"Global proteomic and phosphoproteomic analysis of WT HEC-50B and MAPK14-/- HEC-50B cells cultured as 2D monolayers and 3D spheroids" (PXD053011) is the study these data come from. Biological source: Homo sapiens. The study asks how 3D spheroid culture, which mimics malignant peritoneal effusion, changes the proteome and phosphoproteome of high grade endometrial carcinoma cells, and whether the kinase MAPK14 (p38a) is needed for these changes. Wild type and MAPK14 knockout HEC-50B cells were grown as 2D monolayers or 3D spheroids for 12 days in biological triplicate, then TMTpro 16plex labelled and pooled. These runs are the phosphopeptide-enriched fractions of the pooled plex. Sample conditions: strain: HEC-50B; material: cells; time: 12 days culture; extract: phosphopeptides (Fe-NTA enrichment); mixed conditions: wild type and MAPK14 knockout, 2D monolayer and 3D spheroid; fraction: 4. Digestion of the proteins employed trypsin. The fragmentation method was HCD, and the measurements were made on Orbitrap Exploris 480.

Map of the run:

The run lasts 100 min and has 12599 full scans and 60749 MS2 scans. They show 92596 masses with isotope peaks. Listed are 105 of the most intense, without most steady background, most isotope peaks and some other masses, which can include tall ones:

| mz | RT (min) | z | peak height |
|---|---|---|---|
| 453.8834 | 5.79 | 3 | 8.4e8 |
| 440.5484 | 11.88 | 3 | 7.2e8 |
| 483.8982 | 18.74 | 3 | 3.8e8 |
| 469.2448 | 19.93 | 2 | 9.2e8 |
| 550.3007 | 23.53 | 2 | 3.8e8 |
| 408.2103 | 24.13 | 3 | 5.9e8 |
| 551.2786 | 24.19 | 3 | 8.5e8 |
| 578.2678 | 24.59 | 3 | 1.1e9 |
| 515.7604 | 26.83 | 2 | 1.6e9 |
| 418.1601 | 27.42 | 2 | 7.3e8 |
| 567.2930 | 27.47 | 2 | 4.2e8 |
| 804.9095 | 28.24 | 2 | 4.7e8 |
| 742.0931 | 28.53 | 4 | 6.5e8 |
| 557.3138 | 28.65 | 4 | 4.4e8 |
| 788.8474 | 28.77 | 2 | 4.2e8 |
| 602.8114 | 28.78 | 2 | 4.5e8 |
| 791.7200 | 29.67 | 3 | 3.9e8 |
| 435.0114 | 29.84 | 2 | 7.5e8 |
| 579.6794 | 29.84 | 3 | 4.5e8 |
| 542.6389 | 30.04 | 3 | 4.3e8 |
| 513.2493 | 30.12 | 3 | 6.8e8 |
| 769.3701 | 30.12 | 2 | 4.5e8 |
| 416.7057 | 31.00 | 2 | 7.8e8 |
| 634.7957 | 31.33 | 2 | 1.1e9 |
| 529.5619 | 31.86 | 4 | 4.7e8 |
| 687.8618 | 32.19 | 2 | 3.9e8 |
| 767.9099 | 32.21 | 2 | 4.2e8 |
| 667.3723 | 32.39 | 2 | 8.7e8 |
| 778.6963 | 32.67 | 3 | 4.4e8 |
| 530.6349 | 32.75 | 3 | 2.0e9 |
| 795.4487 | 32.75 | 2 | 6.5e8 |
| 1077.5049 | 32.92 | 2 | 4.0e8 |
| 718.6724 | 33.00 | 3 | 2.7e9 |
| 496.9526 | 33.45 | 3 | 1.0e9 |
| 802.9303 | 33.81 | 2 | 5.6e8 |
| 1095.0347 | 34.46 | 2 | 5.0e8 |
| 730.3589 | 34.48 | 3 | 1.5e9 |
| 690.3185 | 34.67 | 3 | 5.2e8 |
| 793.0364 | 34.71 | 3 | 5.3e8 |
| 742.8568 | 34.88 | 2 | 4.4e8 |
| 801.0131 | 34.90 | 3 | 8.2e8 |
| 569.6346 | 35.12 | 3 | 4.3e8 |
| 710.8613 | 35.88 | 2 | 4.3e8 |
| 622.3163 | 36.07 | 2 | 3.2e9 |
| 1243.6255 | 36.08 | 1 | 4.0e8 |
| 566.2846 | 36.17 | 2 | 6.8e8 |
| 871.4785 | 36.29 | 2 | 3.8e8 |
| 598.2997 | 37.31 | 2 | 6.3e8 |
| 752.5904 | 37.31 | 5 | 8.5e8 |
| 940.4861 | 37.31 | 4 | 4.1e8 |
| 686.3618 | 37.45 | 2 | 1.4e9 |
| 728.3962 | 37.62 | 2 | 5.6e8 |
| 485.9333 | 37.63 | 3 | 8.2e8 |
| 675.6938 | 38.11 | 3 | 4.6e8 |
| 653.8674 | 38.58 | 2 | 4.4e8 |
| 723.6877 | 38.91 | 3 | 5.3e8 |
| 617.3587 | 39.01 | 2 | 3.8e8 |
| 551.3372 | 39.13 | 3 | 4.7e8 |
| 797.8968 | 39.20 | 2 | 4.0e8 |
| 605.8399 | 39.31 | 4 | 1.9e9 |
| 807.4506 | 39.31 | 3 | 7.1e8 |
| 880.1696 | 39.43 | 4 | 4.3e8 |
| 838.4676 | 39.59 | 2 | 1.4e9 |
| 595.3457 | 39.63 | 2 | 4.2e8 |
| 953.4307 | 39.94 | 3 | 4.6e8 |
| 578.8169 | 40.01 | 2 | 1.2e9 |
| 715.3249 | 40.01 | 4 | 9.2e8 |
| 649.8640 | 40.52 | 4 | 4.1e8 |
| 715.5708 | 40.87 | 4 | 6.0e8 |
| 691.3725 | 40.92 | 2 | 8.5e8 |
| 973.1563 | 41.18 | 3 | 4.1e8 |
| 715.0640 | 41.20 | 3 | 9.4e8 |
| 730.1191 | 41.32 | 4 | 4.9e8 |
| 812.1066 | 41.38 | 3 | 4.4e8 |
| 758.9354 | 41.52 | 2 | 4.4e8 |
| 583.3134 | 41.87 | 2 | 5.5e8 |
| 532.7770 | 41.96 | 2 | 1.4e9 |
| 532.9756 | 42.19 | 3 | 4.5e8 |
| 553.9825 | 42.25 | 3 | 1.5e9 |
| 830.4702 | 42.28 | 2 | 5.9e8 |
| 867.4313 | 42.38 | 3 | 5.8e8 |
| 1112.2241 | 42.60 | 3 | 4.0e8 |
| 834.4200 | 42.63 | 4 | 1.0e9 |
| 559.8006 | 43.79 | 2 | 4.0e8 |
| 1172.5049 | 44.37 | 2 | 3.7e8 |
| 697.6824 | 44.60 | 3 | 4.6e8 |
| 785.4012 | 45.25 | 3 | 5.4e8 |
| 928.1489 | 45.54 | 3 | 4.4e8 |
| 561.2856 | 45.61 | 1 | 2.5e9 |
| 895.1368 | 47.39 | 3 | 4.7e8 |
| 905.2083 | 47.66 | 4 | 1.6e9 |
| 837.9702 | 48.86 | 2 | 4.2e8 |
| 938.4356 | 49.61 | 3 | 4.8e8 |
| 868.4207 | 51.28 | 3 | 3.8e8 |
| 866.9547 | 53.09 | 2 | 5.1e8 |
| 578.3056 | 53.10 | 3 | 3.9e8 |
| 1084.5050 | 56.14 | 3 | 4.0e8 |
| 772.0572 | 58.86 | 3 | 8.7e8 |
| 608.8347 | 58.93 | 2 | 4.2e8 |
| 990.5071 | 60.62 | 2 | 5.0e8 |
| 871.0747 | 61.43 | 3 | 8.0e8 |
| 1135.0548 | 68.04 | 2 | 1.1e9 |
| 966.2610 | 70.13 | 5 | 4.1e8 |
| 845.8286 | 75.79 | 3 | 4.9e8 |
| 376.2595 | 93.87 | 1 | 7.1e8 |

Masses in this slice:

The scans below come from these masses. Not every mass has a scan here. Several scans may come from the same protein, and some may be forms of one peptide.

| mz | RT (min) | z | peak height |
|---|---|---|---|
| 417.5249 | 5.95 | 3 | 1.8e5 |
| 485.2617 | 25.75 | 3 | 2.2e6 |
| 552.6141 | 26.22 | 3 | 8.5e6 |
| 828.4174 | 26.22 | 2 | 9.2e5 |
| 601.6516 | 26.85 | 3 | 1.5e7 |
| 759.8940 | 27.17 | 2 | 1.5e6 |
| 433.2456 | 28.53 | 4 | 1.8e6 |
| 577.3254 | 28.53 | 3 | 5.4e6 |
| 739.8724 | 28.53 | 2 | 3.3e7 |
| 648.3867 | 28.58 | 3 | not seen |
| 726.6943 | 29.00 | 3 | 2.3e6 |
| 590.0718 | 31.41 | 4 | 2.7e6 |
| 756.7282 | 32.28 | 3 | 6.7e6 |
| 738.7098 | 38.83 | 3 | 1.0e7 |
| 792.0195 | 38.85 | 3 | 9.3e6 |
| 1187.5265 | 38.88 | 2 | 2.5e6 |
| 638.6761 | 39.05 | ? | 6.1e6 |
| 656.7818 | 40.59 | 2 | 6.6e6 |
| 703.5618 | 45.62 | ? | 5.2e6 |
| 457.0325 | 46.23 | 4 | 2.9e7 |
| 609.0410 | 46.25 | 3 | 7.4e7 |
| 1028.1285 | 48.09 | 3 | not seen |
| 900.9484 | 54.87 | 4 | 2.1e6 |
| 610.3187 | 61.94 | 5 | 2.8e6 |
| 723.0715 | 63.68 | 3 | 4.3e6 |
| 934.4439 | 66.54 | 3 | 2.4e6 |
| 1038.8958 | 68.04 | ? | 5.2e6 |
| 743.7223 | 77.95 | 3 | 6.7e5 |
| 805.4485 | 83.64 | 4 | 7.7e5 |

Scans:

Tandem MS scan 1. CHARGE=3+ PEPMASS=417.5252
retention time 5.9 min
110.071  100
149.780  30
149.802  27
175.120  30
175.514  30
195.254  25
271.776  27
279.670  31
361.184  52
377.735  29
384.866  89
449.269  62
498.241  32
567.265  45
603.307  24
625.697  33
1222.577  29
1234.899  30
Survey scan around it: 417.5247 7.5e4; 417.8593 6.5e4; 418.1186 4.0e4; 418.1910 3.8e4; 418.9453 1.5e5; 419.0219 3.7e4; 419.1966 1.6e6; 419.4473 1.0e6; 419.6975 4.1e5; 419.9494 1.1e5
Assignment: (tmtpro)-SGHS(ph)HEGR
Confidence: probable
From: Nipped-B-like protein (NIPBL, Q6KC79)
Fragment assignments: imm H (110.071) | p-H3PO4+++ (384.866) | b_2+ (449.269) | y_3+ (361.184) | y_5-H3PO4+ (567.265) | y_4+ (498.241) | y_1+ (175.120)

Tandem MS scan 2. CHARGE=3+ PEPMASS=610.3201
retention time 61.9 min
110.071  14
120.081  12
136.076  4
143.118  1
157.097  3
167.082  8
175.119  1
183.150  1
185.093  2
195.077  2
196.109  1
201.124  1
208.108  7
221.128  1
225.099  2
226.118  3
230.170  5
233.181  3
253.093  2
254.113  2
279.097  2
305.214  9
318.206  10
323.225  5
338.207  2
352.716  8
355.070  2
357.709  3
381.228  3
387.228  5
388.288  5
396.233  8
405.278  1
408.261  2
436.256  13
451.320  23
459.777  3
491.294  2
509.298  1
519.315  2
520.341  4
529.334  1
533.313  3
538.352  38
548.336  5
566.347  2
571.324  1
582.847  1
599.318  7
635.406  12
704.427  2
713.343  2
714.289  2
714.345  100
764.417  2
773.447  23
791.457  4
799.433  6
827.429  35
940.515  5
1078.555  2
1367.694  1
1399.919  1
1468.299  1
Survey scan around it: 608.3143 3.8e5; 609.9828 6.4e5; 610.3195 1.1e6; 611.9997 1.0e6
Assignment: (tmtpro)-MYDIISS(ph)PSK(tmtpro)
Confidence: secure
From: Nipped-B-like protein (NIPBL, Q6KC79)
Fragment assignments: b_3+ (714.345) | y_2+ (538.352) | b_4+ (827.429) | y_1+ (451.320) | b_1+ (436.256) | y_3+ (635.406) | y_3++ (318.206) | cleaved tag (305.214) | y_4-H3PO4++ (352.716) | y_5-H3PO4++ (396.233) | PS-H2O internal (167.082) | b_2+ (599.318) | a_4+ (799.433) | b_5+ (940.515) | y_5-H3PO4+ (791.457) | y_2-H2O+ (520.341) | imm Y (136.076) | PS-CO internal (157.097) | y_4-H3PO4+ (704.427) | YD internal (279.097) | a_1+ (408.261) | PS internal (185.093) | a_2+ (571.324) | IS internal (201.124)

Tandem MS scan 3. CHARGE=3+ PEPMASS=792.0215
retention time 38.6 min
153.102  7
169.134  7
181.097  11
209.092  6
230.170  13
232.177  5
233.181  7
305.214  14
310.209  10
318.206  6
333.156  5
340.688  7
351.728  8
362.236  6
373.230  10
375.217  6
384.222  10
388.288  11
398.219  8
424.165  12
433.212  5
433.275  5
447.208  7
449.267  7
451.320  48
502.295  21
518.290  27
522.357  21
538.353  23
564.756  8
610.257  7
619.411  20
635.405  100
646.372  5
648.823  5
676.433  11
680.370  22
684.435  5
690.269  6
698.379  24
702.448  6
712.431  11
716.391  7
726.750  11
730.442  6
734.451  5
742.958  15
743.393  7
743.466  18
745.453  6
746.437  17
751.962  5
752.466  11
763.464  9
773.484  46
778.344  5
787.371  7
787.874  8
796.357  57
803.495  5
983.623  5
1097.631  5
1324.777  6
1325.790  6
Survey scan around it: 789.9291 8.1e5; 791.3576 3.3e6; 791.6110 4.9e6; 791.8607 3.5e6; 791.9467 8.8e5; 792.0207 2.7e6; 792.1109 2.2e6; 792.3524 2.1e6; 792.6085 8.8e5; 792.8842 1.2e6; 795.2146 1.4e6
Assignment: (tmtpro)-GSS(ph)PT(ph)PPC(cam)S(ph)PVQPSK(tmtpro)
Confidence: secure
From: Double-stranded RNA-binding protein Staufen homolog 2 (STAU2, Q9NUL3)
Fragment assignments: y_3+ (635.405) | b_5-H3PO4+ (796.357) | y_1+ (451.320) | b_3-H3PO4+ (518.290) | y_2+ (538.353) | y_4-NH3+ (746.437) | cleaved tag (305.214) | y_4-H2O++ (373.230) | y_4+ (763.464) | b_2+ (449.267) | y_4-H2O+ (745.453) | b_1+ (362.236) | y_3++ (318.206)

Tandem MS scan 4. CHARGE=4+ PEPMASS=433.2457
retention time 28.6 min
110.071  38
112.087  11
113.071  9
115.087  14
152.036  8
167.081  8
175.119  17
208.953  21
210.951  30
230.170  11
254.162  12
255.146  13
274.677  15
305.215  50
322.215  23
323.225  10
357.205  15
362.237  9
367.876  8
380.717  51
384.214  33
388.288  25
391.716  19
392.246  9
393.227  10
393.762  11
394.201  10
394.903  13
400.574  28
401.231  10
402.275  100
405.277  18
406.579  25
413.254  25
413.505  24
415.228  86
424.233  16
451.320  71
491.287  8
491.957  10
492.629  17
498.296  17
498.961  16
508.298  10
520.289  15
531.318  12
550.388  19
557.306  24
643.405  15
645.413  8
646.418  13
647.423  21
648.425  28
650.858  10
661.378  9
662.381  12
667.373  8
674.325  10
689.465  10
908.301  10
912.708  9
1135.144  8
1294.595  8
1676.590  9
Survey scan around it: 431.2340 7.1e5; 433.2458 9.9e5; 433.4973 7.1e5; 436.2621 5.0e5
Assignment: (tmtpro)-SRPDS(ph)PRVK(tmtpro)
Confidence: secure
From: Nipped-B-like protein (NIPBL, Q6KC79)
Fragment assignments: y_4++ (402.275) | b_5-H3PO4++ (415.228) | y_1+ (451.320) | b_4++ (380.717) | cleaved tag (305.215) | y_2+ (550.388) | b_2++ (274.677) | b_2-NH3+ (531.318) | imm R-NH3 (112.087) | y_4-NH3++ (393.762) | b_7+++ (394.201) | y_3-NH3+ (689.465) | b_1+ (392.246)

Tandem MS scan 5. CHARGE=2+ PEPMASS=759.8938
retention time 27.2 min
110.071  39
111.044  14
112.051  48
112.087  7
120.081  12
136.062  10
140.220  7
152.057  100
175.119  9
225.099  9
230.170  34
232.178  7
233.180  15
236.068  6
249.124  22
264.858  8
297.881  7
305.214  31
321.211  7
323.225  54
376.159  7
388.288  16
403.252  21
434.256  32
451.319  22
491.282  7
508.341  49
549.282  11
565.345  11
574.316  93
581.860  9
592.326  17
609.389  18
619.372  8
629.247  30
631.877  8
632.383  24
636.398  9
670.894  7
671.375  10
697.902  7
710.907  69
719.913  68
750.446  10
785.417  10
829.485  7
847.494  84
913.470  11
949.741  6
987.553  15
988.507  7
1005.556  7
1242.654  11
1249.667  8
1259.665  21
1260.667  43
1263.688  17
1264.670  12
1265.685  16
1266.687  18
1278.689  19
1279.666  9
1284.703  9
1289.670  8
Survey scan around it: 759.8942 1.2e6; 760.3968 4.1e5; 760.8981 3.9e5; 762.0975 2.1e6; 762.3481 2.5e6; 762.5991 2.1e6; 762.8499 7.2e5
Assignment: (tmtpro)-EGT(ph)PNQGK(tmtpro)
Confidence: secure
From: Ribosome-binding protein 1 (RRBP1, Q9P2E9)
Fragment assignments: b_3-H3PO4+ (574.316) | y_5+ (847.494) | p-H3PO4++ (710.907) | y_2+ (508.341) | b_1+ (434.256) | cleaved tag (305.214) | y_1+ (451.319) | y_7-H3PO4+ (987.553) | b_6-H3PO4+ (913.470) | y_4+ (750.446) | b_5-H3PO4+ (785.417) | y_3+ (636.398) | y_3-NH3+ (619.372) | b_2+ (491.282)

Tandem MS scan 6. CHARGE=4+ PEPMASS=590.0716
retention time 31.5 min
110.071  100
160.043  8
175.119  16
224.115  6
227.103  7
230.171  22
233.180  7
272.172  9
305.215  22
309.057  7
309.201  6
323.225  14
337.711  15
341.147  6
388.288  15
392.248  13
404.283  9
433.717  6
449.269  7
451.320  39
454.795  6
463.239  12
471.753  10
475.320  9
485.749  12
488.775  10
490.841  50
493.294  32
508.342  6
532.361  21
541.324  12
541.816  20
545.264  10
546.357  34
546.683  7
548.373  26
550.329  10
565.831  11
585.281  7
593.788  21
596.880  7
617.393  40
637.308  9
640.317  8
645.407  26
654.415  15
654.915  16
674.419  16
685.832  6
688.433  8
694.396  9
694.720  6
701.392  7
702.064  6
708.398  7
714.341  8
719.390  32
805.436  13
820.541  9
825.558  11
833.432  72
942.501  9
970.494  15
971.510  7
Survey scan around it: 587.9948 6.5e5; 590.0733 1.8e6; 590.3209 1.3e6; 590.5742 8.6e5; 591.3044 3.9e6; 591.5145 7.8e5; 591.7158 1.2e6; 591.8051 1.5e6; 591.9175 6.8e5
Assignment: (tmtpro)-STPENHPET(ph)PK(tmtpro)K(tmtpro)
Confidence: secure
From: Nipped-B-like protein (NIPBL, Q6KC79)
Fragment assignments: imm H (110.071) | b_5+ (833.432) | y_3++ (490.841) | y_1+ (451.320) | b_2+ (493.294) | b_4+ (719.390) | y_6-H3PO4++ (645.407) | cleaved tag (305.215) | y_4-H3PO4++ (532.361) | b_6+ (970.494) | b_1+ (392.248) | a_5+ (805.436) | b_6++ (485.749) | y_6++ (694.396) | a_6+ (942.501) | b_9-H3PO4++ (640.317) | y_5-H3PO4++ (596.880) | PE internal (227.103) | PEN internal (341.147)

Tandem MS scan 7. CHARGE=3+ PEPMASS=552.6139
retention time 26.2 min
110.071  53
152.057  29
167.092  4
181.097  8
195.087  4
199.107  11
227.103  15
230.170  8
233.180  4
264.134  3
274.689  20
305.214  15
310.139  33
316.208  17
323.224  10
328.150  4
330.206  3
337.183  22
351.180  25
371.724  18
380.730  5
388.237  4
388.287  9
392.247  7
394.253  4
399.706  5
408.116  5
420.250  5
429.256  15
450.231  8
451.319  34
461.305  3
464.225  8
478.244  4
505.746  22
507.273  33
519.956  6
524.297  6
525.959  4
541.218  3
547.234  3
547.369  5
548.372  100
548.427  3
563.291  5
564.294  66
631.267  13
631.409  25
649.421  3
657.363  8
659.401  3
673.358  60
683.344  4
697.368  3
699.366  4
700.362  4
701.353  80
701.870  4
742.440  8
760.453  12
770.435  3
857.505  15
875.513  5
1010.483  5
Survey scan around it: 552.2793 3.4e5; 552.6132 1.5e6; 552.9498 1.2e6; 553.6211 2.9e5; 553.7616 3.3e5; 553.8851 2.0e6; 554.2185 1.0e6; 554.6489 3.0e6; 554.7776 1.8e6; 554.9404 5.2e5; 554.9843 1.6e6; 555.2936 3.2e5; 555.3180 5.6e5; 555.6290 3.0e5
Assignment: (tmtpro)-SDGHPET(ph)PK(tmtpro)
Confidence: secure
From: Nipped-B-like protein (NIPBL, Q6KC79)
Fragment assignments: y_2+ (548.372) | b_4+ (701.353) | b_3+ (564.294) | a_4+ (673.358) | imm H (110.071) | y_1+ (451.319) | b_2+ (507.273) | y_3-H3PO4+ (631.409) | b_4++ (351.180) | b_7-H3PO4++ (505.746) | y_2++ (274.689) | y_3-H3PO4++ (316.208) | PE internal (227.103) | y_5-H3PO4+ (857.505) | cleaved tag (305.214) | y_5-H3PO4++ (429.256) | y_4-H3PO4+ (760.453) | PE-CO internal (199.107) | b_6++ (464.225) | b_1+ (392.247) | p-H3PO4+++ (519.956) | b_7-H3PO4+ (1010.483) | b_5++ (399.706) | PET(ph) internal (408.116) | y_4-H3PO4++ (380.730) | y_5++ (478.244) | GH internal (195.087) | GH-CO internal (167.092) | b_4-H2O+ (683.344)

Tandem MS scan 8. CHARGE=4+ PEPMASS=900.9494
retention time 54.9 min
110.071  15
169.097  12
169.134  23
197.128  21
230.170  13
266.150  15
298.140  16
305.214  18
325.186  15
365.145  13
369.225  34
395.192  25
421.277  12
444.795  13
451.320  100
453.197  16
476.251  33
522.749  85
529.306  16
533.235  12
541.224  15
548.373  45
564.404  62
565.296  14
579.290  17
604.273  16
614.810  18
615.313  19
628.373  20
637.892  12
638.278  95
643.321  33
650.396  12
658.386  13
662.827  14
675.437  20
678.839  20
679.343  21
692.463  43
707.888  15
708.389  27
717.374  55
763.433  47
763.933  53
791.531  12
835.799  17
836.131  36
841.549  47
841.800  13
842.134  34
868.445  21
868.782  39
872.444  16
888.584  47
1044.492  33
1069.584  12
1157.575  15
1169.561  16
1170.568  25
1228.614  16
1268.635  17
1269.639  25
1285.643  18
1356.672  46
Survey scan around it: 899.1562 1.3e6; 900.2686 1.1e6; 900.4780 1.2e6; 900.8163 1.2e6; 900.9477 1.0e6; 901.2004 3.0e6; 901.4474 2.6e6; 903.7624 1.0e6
Assignment: (tmtpro)-SHVEDGDIAGAPASS(ph)PEAPPAEQDPVQLK(tmtpro)
Confidence: favoured
Alternative assignments: (tmtpro)-SHVEDGDIAGAPAS(ph)SPEAPPAEQDPVQLK(tmtpro) (outside chance)
The site of the modification is ambiguous.
From: Ribosome-binding protein 1 (RRBP1, Q9P2E9)
Fragment assignments for the first candidate: y_1+ (451.320) | PPAEQD internal (638.278) | b_7++ (522.749) | y_2+ (564.404) | y_11++ iso1 (763.933) | y_5+ (888.584) | y_11++ (763.433) | b_11+ (1356.672) | y_3+ (692.463) | b_10++ (643.321) | b_7+ (1044.492) | PEAP internal (395.192) | PV-CO internal (169.134) | b_11++ iso1 (679.343) | PV internal (197.128) | y_3-NH3+ (675.437) | b_3+ (628.373) | b_11++ (678.839) | b_9++ iso1 (615.313) | cleaved tag (305.214) | b_10+ (1285.643) | b_9++ (614.810) | b_8++ (579.290) | b_5+ (872.444) | b_9+ (1228.614) | b_2+ (529.306) | PEA internal (298.140) | PVQ internal (325.186) | APP internal (266.150) | imm H (110.071) | PAEQD internal (541.224) | b_8+ (1157.575) | y_5++ (444.795) | AP internal (169.097) | y_4+ (791.531)

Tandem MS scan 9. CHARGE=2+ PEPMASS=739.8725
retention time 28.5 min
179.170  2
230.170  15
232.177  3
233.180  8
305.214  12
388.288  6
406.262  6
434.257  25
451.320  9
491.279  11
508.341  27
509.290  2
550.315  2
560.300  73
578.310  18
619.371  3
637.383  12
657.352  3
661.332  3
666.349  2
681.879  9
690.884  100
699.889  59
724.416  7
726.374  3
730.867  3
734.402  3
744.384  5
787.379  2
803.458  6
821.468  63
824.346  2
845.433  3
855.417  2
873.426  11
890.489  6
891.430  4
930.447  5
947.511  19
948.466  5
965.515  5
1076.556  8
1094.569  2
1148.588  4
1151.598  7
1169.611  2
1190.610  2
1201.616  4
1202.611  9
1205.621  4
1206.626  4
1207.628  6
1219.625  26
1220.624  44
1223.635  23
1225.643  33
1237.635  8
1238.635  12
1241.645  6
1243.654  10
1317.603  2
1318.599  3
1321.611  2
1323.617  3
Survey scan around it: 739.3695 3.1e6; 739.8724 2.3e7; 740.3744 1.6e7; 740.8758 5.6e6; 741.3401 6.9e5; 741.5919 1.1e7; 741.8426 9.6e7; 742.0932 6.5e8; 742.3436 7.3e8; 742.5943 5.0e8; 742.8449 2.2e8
Assignment: (tmtpro)-EGS(ph)PSEGK(tmtpro)
Confidence: secure
From: Ribosome-binding protein 1 (RRBP1, Q9P2E9)
Fragment assignments: p-H3PO4++ (690.884) | b_3-H3PO4+ (560.300) | y_5+ (821.468) | y_2+ (508.341) | b_1+ (434.257) | y_7-H3PO4+ (947.511) | cleaved tag (305.214) | y_3+ (637.383) | b_6-H3PO4+ (873.426) | b_2+ (491.279) | y_1+ (451.320) | y_4+ (724.416) | a_1+ (406.262) | y_5-H2O+ (803.458) | y_6-H3PO4+ (890.489) | b_5-H3PO4+ (744.384) | b_7-H3PO4+ (930.447) | y_3-H2O+ (619.371) | b_4-H3PO4+ (657.352) | p-H2O++ (730.867) | b_5-H2O+ (824.346)

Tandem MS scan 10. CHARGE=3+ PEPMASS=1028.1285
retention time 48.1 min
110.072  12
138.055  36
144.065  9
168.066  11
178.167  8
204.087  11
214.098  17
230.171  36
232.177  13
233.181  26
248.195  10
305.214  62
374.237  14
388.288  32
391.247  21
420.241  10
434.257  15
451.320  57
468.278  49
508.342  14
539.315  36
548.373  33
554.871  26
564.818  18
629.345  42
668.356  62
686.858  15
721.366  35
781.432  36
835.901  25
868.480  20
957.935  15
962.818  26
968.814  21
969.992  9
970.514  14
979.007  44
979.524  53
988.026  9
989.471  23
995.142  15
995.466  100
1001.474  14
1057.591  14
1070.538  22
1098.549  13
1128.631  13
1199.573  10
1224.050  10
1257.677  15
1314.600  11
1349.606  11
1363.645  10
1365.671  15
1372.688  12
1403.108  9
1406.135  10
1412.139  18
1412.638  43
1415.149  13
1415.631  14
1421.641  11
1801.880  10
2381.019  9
Assignment: (tmtpro)-YAEISSDEDNDS(ph)DEAFESSRK(tmtpro)
Confidence: secure
From: Nipped-B-like protein (NIPBL, Q6KC79)
Fragment assignments: p-H3PO4+++ (995.466) | b_3+ (668.356) | cleaved tag (305.214) | y_1+ (451.320) | b_1+ (468.278) | y_8++ (629.345) | b_4+ (781.432) | b_2+ (539.315) | y_10-H3PO4++ (721.366) | y_12-H3PO4++ (835.901) | b_7+ (1070.538) | y_4++ (391.247) | b_5+ (868.480) | y_7++ (564.818) | y_8+ (1257.677) | y_9++ (686.858) | y_14-H3PO4++ (957.935) | y_6+ (1057.591) | y_7+ (1128.631) | y_9+ (1372.688) | b_9+ (1314.600) | b_8+ (1199.573)

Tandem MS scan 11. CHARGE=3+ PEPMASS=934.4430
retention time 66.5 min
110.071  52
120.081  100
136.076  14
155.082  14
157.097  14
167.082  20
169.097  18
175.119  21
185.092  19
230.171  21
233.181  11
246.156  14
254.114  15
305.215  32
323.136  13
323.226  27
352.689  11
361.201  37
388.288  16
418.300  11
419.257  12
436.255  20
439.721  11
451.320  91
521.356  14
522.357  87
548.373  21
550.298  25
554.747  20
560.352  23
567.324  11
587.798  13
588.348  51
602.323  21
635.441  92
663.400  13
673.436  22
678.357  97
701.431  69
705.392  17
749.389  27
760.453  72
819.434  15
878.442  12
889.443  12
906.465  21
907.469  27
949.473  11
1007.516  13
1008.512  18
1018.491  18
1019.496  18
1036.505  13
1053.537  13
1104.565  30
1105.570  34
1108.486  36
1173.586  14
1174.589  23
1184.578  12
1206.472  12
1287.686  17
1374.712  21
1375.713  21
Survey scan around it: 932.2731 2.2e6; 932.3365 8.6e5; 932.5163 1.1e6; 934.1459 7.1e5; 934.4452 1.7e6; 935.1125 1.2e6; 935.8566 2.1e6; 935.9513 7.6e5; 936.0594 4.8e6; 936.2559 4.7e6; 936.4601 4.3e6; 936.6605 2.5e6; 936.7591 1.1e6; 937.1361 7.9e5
Assignment: (tmtpro)-MNQPSSSFFSIS(ph)PTSNSSATIAR
Confidence: probable
Alternative assignments: (tmtpro)-MNQPSSSFFS(ph)ISPTSNSSATIAR (outside chance)
The site of the modification is ambiguous.
From: Double-stranded RNA-binding protein Staufen homolog 2 (STAU2, Q9NUL3)
Fragment assignments for the first candidate: imm F (120.081) | b_3+ (678.357) | y_11+ iso1 (1105.570) | cleaved tag (305.215) | y_11+ (1104.565) | b_2+ (550.298) | y_1+ (175.119) | y_9+ (906.465) | b_1+ (436.255) | b_7-H2O+ iso1 (1019.496) | b_7-H2O+ (1018.491) | a_7+ (1008.512) | y_7+ (705.392) | y_8+ (819.434) | y_2+ (246.156) | y_12-H3PO4+ (1173.586) | b_7+ (1036.505) | y_10+ (1007.516) | y_9-NH3+ (889.443) | b_6+ (949.473)

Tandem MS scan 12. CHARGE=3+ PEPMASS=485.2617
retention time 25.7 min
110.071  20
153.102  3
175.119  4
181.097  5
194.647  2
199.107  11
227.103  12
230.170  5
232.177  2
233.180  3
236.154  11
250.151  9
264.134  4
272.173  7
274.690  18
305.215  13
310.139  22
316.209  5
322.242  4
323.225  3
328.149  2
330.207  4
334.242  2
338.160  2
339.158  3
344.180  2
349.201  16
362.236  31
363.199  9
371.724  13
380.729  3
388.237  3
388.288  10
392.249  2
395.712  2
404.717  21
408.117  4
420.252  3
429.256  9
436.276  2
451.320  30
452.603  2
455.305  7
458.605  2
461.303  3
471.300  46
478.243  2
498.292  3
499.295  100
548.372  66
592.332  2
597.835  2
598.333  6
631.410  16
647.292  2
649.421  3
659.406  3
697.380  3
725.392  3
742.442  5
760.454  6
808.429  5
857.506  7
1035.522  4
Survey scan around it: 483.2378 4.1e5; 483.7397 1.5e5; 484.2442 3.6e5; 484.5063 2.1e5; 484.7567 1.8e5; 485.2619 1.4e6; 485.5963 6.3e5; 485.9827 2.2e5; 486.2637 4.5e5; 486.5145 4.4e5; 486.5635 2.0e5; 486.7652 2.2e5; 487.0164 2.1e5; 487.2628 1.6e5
Compared with scan 7, this peptide measures about 202.06 Da lighter. Recurring here: that scan's y_1+, y_2+, y_2++ and y_5++. Shifted by that mass, divided by the ion's charge: scan 7's b_3+ to 362.236 (b_1+ here), b_4+ to 499.295 (b_2+ here), b_4++ to 250.151 (b_2++ here), b_6++ to 363.199 (b_4++ here).
Assignment: (tmtpro)-GHPET(ph)PK(tmtpro)
Confidence: secure
From: Nipped-B-like protein (NIPBL, Q6KC79)
Fragment assignments: b_2+ (499.295) | y_2+ (548.372) | a_2+ (471.300) | b_1+ (362.236) | y_1+ (451.320) | b_5-H3PO4++ (404.717) | imm H (110.071) | y_2++ (274.690) | y_3-H3PO4+ (631.410) | cleaved tag (305.215) | PE internal (227.103) | PE-CO internal (199.107) | y_5-H3PO4++ (429.256) | b_4++ (363.199) | b_2++ (250.151) | y_5-H3PO4+ (857.506) | y_4-H3PO4+ (760.454) | y_3-H3PO4++ (316.209) | b_5-H3PO4+ (808.429) | PET(ph) internal (408.117) | b_4+ (725.392) | y_4-H3PO4++ (380.729) | p-H3PO4+++ (452.603) | y_5++ (478.243) | a_1+ (334.242)

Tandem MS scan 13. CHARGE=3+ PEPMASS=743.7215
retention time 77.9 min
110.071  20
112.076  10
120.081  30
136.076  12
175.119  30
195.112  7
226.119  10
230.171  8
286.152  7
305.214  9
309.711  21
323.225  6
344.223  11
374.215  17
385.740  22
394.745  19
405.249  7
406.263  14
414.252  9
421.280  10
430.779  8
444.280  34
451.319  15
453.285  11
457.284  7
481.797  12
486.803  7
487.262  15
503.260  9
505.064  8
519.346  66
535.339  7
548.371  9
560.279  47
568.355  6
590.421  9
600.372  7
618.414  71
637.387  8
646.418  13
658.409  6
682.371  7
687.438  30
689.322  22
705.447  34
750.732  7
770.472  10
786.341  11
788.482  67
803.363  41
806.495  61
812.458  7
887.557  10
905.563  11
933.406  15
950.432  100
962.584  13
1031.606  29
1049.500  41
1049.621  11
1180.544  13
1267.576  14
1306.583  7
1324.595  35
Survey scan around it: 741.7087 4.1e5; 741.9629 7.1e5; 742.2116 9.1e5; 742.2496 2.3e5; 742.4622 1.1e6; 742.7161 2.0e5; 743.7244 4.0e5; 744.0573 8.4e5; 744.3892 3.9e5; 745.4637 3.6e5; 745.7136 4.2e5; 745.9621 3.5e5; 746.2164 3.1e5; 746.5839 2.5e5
Assignment: (tmtpro)-TLVSTVGSMVFNEGEAQR
Confidence: secure
From: Ribosome-binding protein 1 (RRBP1, Q9P2E9)
Fragment assignments: y_8+ (950.432) | b_3+ (618.414) | b_5-H2O+ (788.482) | b_2+ (519.346) | b_5+ (806.495) | y_5+ (560.279) | y_9+ (1049.500) | y_7+ (803.363) | y_12+ (1324.595) | b_4+ (705.447) | y_1+ (175.119) | b_4-H2O+ (687.438) | imm F (120.081) | b_8-H2O+ (1031.606) | y_6+ (689.322) | y_3+ (374.215) | y_8-NH3+ (933.406) | b_1+ (406.263) | y_11+ (1267.576) | b_7+ (962.584) | y_10+ (1180.544) | b_6+ (905.563) | y_7-NH3+ (786.341) | b_8+ (1049.621) | b_6-H2O+ (887.557) | cleaved tag (305.214) | a_3+ (590.421) | y_4+ (503.260) | y_2-NH3+ (286.152) | y_12-H2O+ (1306.583)

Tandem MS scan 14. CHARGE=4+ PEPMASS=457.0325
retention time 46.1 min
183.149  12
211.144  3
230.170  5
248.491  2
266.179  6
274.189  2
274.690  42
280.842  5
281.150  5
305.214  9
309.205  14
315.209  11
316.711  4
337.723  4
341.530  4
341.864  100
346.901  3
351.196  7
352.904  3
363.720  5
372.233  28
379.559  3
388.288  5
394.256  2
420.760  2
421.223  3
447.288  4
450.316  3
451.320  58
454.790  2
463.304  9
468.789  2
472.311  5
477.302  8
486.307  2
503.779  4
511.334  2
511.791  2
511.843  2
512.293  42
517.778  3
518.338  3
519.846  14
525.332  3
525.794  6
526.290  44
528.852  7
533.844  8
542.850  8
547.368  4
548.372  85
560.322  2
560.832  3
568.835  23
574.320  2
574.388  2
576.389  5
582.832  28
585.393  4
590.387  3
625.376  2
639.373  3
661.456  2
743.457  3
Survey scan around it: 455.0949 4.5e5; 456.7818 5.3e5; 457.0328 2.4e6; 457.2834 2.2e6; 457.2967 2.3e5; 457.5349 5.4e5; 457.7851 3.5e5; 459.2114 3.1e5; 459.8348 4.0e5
Assignment: (tmtpro)-GRRS(ph)PILLPK(tmtpro)
Confidence: secure
From: Protein bicaudal D homolog 2 (BICD2, Q8TD16)
Fragment assignments: y_2+ (548.372) | y_1+ (451.320) | b_6++ (526.290) | y_2++ (274.690) | b_7++ (582.832) | b_4-H3PO4++ (372.233) | PI-CO internal (183.149) | cleaved tag (305.214) | b_7-H3PO4++ (533.844) | b_6-H3PO4++ (477.302) | b_6+++ (351.196) | y_2-NH3++ (266.179) | b_4+++ (281.150) | b_3++ (337.723) | b_6-NH3++ (517.778) | b_8++ (639.373) | PI internal (211.144) | b_2+ (518.338) | b_8-H3PO4++ (590.387) | b_4++ (421.223) | b_4-H3PO4+ (743.457) | b_5-H3PO4++ (420.760) | b_7-NH3++ (574.320) | y_3+ (661.456)

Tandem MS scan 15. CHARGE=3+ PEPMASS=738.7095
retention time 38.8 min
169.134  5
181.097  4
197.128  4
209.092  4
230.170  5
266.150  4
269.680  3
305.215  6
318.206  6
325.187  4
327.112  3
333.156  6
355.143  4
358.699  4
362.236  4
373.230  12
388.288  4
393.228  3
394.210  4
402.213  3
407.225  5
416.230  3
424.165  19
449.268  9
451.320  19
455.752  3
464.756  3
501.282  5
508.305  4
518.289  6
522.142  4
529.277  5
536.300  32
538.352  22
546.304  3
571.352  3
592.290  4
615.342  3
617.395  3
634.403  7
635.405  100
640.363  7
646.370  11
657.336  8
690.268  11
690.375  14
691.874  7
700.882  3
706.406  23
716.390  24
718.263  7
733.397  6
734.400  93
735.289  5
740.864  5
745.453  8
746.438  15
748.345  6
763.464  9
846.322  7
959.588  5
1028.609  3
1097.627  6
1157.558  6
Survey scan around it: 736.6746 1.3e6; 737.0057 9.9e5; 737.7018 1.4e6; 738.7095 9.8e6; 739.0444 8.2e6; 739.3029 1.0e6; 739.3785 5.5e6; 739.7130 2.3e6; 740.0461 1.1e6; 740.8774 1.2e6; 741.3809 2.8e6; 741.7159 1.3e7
Relative to scan 3, this peptide measures about 159.94 Da lighter. The peaks in common include that scan's b_1+, b_2+, y_1+, y_2+, y_3+, y_3++ and y_4+.
Assignment: (tmtpro)-GSSPTPPC(cam)S(ph)PVQPSK(tmtpro)
Confidence: secure
From: Double-stranded RNA-binding protein Staufen homolog 2 (STAU2, Q9NUL3)
Fragment assignments: y_3+ (635.405) | b_5+ (734.400) | b_3+ (536.300) | b_5-H2O+ (716.390) | a_5+ (706.406) | y_2+ (538.352) | y_1+ (451.320) | y_4-NH3+ (746.438) | y_4-H2O++ (373.230) | b_2+ (449.268) | y_4+ (763.464) | y_4-H2O+ (745.453) | y_10-H3PO4++ (691.874) | PPC(cam)S(ph)PV internal (718.263) | b_3-H2O+ (518.289) | y_3++ (318.206) | cleaved tag (305.215) | b_9-H3PO4+ (1157.558) | y_10++ (740.864) | y_6+ (959.588) | PV-CO internal (169.134) | PPC(cam)S(ph) internal (522.142) | PPC(cam) internal (355.143) | PVQ internal (325.187) | a_3+ (508.305) | b_1+ (362.236) | PV internal (197.128) | y_3-H2O+ (617.395) | y_2++ (269.680) | y_7-H3PO4+ (1028.609) | b_4-H2O+ (615.342)

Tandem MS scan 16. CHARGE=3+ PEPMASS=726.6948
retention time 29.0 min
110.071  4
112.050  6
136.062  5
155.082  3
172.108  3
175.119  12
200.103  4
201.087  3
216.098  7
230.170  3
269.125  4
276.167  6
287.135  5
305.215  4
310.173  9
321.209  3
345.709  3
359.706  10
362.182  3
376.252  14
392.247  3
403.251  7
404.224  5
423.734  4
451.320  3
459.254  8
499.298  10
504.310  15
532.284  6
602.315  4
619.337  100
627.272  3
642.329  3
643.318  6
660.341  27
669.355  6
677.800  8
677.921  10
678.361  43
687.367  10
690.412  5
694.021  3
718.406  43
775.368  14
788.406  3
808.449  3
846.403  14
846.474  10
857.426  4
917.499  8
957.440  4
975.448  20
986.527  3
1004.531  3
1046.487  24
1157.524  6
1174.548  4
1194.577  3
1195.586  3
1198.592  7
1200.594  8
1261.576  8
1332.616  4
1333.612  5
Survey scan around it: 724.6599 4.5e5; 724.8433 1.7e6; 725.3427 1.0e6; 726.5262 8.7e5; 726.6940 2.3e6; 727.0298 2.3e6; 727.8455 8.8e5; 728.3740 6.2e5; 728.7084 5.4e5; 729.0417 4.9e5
Assignment: (tmtpro)-AQDVQASQAEADQQQTR
Confidence: secure
From: Ribosome-binding protein 1 (RRBP1, Q9P2E9)
Fragment assignments: b_3+ (619.337) | b_4+ (718.406) | y_5+ (660.341) | y_9+ (1046.487) | y_8+ (975.448) | b_2+ (504.310) | y_7+ (846.403) | y_6+ (775.368) | b_1+ (376.252) | y_1+ (175.119) | b_6+ (917.499) | y_11+ (1261.576) | SQ internal (216.098) | y_5-NH3+ (643.318) | y_2+ (276.167) | y_10-NH3+ (1157.524) | y_4+ (532.284) | y_3+ (404.224) | QAS internal (287.135) | y_12+ iso1 (1333.612) | a_4+ (690.412) | y_10+ (1174.548) | y_12+ (1332.616) | QA internal (200.103) | cleaved tag (305.215) | QAS-H2O internal (269.125) | y_8-H2O+ (957.440) | b_3-NH3+ (602.315) | AE internal (201.087) | b_7-H2O+ (986.527) | b_7+ (1004.531) | QA-CO internal (172.108) | y_5-H2O+ (642.329)

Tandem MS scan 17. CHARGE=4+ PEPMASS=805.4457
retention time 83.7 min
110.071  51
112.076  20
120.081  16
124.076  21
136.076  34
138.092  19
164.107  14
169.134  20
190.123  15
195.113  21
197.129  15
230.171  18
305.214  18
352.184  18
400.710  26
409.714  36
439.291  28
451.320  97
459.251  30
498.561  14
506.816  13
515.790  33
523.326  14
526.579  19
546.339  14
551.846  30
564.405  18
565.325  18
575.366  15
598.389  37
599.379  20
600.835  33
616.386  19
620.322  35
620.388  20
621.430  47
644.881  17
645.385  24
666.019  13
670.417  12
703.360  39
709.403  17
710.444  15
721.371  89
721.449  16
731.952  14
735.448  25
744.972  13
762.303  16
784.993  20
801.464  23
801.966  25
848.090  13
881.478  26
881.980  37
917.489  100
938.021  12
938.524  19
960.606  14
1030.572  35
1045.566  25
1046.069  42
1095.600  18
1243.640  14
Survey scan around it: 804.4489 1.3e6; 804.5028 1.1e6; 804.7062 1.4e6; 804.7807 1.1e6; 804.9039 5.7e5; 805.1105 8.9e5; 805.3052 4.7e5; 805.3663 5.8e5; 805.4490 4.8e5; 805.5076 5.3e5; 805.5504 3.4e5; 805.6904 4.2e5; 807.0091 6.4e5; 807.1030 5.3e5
Assignment: (tmtpro)-GEETPVIVGSALC(cam)ALEGRDPELGLK(tmtpro)
Confidence: secure
From: Elongation factor Tu, mitochondrial (TUFM, P49411)
Fragment assignments: b_6+ (917.489) | y_1+ (451.320) | b_4+ (721.371) | y_3+ (621.430) | y_17++ iso1 (1046.069) | b_4-H2O+ (703.360) | y_13++ iso1 (881.980) | b_3+ (620.322) | b_7+ (1030.572) | y_13++ (881.478) | y_17++ (1045.566) | y_12++ iso1 (801.966) | y_9++ iso1 (645.385) | y_12++ (801.464) | y_14++ iso1 (938.524) | y_2+ (564.405) | cleaved tag (305.214) | y_10++ (709.403) | y_9++ (644.881) | y_6+ (960.606) | y_14++ (938.021)

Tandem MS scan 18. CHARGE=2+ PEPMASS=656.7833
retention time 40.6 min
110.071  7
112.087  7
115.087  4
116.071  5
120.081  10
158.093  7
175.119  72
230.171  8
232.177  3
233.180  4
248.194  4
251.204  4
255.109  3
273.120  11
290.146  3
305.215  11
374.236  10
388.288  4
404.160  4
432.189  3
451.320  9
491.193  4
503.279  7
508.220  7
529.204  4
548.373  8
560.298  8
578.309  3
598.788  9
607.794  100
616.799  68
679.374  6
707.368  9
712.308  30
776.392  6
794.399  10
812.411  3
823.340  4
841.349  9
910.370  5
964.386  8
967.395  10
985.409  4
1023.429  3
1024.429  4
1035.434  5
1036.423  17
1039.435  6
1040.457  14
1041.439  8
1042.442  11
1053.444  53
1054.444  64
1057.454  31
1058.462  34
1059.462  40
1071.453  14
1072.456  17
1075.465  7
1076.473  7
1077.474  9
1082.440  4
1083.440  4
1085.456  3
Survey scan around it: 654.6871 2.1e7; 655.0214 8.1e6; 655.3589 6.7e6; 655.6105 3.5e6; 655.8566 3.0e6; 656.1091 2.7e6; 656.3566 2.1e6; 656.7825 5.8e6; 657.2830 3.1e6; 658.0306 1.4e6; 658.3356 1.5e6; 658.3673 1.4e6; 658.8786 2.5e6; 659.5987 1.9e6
Assignment: (tmtpro)-S(ph)EGFSMDR
Confidence: secure
From: Hepatoma-derived growth factor-related protein 2 (HDGFL2, Q7Z4V5)
Fragment assignments: p-H3PO4++ (607.794) | y_1+ (175.119) | y_6+ (712.308) | b_7-H3PO4+ (1040.457) | y_2-NH3+ (273.120) | cleaved tag (305.215) | b_5-H3PO4+ (794.399) | imm F (120.081) | y_7+ (841.349) | b_4-H3PO4+ (707.368) | b_3-H3PO4+ (560.298) | y_4+ (508.220) | imm R-NH3 (112.087) | b_2-H3PO4+ (503.279) | y_1-NH3+ (158.093) | y_3-NH3+ (404.160) | y_4-NH3+ (491.193) | y_7-H2O+ (823.340) | b_6+ iso1 (1024.429) | y_2+ (290.146) | b_6+ (1023.429)

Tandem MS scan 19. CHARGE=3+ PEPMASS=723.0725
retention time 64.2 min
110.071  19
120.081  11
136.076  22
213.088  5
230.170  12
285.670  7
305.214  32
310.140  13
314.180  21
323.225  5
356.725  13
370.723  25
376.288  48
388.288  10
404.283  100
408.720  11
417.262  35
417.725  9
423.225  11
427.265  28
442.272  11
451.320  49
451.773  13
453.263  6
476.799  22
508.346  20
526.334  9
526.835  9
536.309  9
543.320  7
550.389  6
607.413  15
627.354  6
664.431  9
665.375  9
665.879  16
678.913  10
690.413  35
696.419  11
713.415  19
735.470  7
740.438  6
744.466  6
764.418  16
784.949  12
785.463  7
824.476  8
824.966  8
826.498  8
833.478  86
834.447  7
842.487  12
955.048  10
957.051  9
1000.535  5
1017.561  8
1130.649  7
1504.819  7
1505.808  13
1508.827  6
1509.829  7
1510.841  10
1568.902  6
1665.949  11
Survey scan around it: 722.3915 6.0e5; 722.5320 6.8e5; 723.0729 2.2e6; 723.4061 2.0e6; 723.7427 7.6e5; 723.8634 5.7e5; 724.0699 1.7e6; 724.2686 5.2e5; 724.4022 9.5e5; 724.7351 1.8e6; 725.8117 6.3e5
Assignment: (tmtpro)-VPPDILLDS(ph)PERK(tmtpro)
Confidence: secure
From: Nipped-B-like protein (NIPBL, Q6KC79)
Fragment assignments: b_1+ (404.283) | y_12-H3PO4++ (833.478) | y_1+ (451.320) | a_1+ (376.288) | p-H3PO4+++ (690.413) | y_4++ (417.262) | cleaved tag (305.214) | b_4+ (713.415) | y_5-H3PO4++ (451.773) | PPD internal (310.140) | y_11-H3PO4++ (784.949) | PPDI internal (423.225) | y_12-H3PO4+ (1665.949) | y_9-H3PO4++ (678.913) | PPDIL internal (536.309) | y_6-H3PO4+ (1017.561) | b_5+ (826.498) | y_7-H3PO4+ (1130.649) | y_11-H3PO4+ (1568.902) | PD internal (213.088)

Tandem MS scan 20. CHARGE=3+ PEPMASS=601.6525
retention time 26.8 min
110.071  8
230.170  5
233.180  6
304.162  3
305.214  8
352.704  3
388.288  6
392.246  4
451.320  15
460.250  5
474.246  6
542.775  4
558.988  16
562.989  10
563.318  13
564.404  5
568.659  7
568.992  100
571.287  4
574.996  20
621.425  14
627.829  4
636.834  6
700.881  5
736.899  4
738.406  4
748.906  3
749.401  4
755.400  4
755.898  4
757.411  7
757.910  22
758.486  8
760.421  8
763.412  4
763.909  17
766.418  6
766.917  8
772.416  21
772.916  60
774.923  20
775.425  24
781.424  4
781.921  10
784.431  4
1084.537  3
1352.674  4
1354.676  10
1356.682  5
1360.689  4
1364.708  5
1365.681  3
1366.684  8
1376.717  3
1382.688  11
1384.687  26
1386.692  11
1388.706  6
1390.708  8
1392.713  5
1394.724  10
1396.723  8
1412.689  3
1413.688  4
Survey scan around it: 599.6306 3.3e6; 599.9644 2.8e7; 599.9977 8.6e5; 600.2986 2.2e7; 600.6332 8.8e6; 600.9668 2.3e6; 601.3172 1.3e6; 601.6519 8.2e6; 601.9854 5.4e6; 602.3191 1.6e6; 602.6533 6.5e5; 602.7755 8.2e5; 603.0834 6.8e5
Assignment: (tmtpro)-SS(ph)SRNEHGIK(tmtpro)
Confidence: uncertain
Alternative assignments: (tmtpro)-SSS(ph)RNEHGIK(tmtpro) (uncertain)
The site of the modification is ambiguous.
From: Nipped-B-like protein (NIPBL, Q6KC79)
Fragment assignments for the first candidate: p-H3PO4+++ (568.992) | y_1+ (451.320) | y_3+ (621.425) | cleaved tag (305.214) | imm H (110.071) | y_4+ (758.486) | b_6-H3PO4++ (474.246) | y_2+ (564.404) | b_9-H3PO4++ (627.829) | b_7-H3PO4++ (542.775) | b_8-H3PO4++ (571.287) | b_1+ (392.246) | b_4-H3PO4++ (352.704) | b_7-H3PO4+ (1084.537)

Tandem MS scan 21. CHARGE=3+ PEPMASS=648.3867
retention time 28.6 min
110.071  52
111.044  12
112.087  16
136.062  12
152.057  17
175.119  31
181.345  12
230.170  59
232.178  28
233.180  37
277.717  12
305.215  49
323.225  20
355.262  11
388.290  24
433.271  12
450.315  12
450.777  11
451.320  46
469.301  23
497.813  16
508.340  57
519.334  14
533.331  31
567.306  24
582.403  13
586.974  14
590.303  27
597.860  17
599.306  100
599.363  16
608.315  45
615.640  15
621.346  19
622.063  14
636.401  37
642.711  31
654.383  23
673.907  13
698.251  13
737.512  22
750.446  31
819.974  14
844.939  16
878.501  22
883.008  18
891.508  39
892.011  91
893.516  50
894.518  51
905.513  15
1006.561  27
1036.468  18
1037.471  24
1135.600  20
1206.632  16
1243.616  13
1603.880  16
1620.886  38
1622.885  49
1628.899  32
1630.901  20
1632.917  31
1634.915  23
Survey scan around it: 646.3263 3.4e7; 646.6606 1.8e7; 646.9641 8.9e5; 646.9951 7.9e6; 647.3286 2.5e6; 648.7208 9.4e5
Assignment: (tmtpro)-K(tmtpro)AEGAQNQGK(tmtpro)
Confidence: secure
From: Ribosome-binding protein 1 (RRBP1, Q9P2E9)
Fragment assignments: y_2+ (508.340) | cleaved tag (305.215) | y_1+ (451.320) | y_3+ (636.401) | y_4+ (750.446) | b_5++ (533.331) | p-NH3+++ (642.711) | y_7+ (1006.561) | b_3++ (469.301) | b_7++ (654.383) | b_1+ (737.512) | y_5+ (878.501) | y_8+ (1135.600) | b_4++ (497.813) | y_9+ (1206.632)

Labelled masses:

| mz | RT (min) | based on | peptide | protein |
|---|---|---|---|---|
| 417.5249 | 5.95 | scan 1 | (tmtpro)-SGHS(ph)HEGR | NIPBL |
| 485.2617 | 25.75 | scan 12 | (tmtpro)-GHPET(ph)PK(tmtpro) | NIPBL |
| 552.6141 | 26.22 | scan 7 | (tmtpro)-SDGHPET(ph)PK(tmtpro) | NIPBL |
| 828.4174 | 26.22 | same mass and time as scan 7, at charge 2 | (tmtpro)-SDGHPET(ph)PK(tmtpro) | NIPBL |
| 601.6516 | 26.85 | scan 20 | (tmtpro)-SS(ph)SRNEHGIK(tmtpro) (site uncertain) | NIPBL |
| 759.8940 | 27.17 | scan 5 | (tmtpro)-EGT(ph)PNQGK(tmtpro) | RRBP1 |
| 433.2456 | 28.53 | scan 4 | (tmtpro)-SRPDS(ph)PRVK(tmtpro) | NIPBL |
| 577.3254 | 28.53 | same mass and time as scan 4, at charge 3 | (tmtpro)-SRPDS(ph)PRVK(tmtpro) | NIPBL |
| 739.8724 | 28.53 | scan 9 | (tmtpro)-EGS(ph)PSEGK(tmtpro) | RRBP1 |
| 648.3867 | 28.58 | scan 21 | (tmtpro)-K(tmtpro)AEGAQNQGK(tmtpro) | RRBP1 |
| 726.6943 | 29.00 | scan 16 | (tmtpro)-AQDVQASQAEADQQQTR | RRBP1 |
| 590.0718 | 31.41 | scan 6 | (tmtpro)-STPENHPET(ph)PK(tmtpro)K(tmtpro) | NIPBL |
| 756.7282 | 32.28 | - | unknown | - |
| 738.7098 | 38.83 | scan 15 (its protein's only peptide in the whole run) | (tmtpro)-GSSPTPPC(cam)S(ph)PVQPSK(tmtpro) | STAU2 (rests on one peptide) |
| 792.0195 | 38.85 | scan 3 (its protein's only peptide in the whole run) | (tmtpro)-GSS(ph)PT(ph)PPC(cam)S(ph)PVQPSK(tmtpro) | STAU2 (rests on one peptide) |
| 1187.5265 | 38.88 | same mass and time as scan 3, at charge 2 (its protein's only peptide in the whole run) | (tmtpro)-GSS(ph)PT(ph)PPC(cam)S(ph)PVQPSK(tmtpro) | STAU2 (rests on one peptide) |
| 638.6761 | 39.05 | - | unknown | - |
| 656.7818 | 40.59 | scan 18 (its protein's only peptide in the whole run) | (tmtpro)-S(ph)EGFSMDR | HDGFL2 (rests on one peptide) |
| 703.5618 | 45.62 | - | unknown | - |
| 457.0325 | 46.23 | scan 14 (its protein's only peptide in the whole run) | (tmtpro)-GRRS(ph)PILLPK(tmtpro) | BICD2 (rests on one peptide) |
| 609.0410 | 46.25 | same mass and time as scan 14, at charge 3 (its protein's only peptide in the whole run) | (tmtpro)-GRRS(ph)PILLPK(tmtpro) | BICD2 (rests on one peptide) |
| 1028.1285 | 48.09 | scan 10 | (tmtpro)-YAEISSDEDNDS(ph)DEAFESSRK(tmtpro) | NIPBL |
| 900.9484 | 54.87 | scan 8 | (tmtpro)-SHVEDGDIAGAPASS(ph)PEAPPAEQDPVQLK(tmtpro) (site uncertain) | RRBP1 |
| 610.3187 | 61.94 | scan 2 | (tmtpro)-MYDIISS(ph)PSK(tmtpro) | NIPBL |
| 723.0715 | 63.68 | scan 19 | (tmtpro)-VPPDILLDS(ph)PERK(tmtpro) | NIPBL |
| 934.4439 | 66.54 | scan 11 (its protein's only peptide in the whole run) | (tmtpro)-MNQPSSSFFSIS(ph)PTSNSSATIAR (site uncertain) | STAU2 (rests on one peptide) |
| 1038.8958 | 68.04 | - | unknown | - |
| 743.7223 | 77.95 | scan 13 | (tmtpro)-TLVSTVGSMVFNEGEAQR | RRBP1 |
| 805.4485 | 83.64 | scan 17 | (tmtpro)-GEETPVIVGSALC(cam)ALEGRDPELGLK(tmtpro) | TUFM |

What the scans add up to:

- Scans 1, 2, 4, 6, 7, 10, 12, 19 and 20: 9 peptides of Nipped-B-like protein (NIPBL, Q6KC79). These scans cover residues 310-322, 344-353, 591-602, 718-726, 848-857, 888-896, 1085-1105 and 1131-1138 of its 2804 residues.
- Scans 3, 11 and 15: 2 peptides of Double-stranded RNA-binding protein Staufen homolog 2 (STAU2, Q9NUL3). These scans cover residues 444-466 and 484-498 of its 570 residues.
- Scans 5, 8, 9, 13, 16 and 21: 6 peptides of Ribosome-binding protein 1 (RRBP1, Q9P2E9). These scans cover residues 223-230, 261-270, 571-578, 652-669, 972-988 and 1263-1291 of its 1410 residues.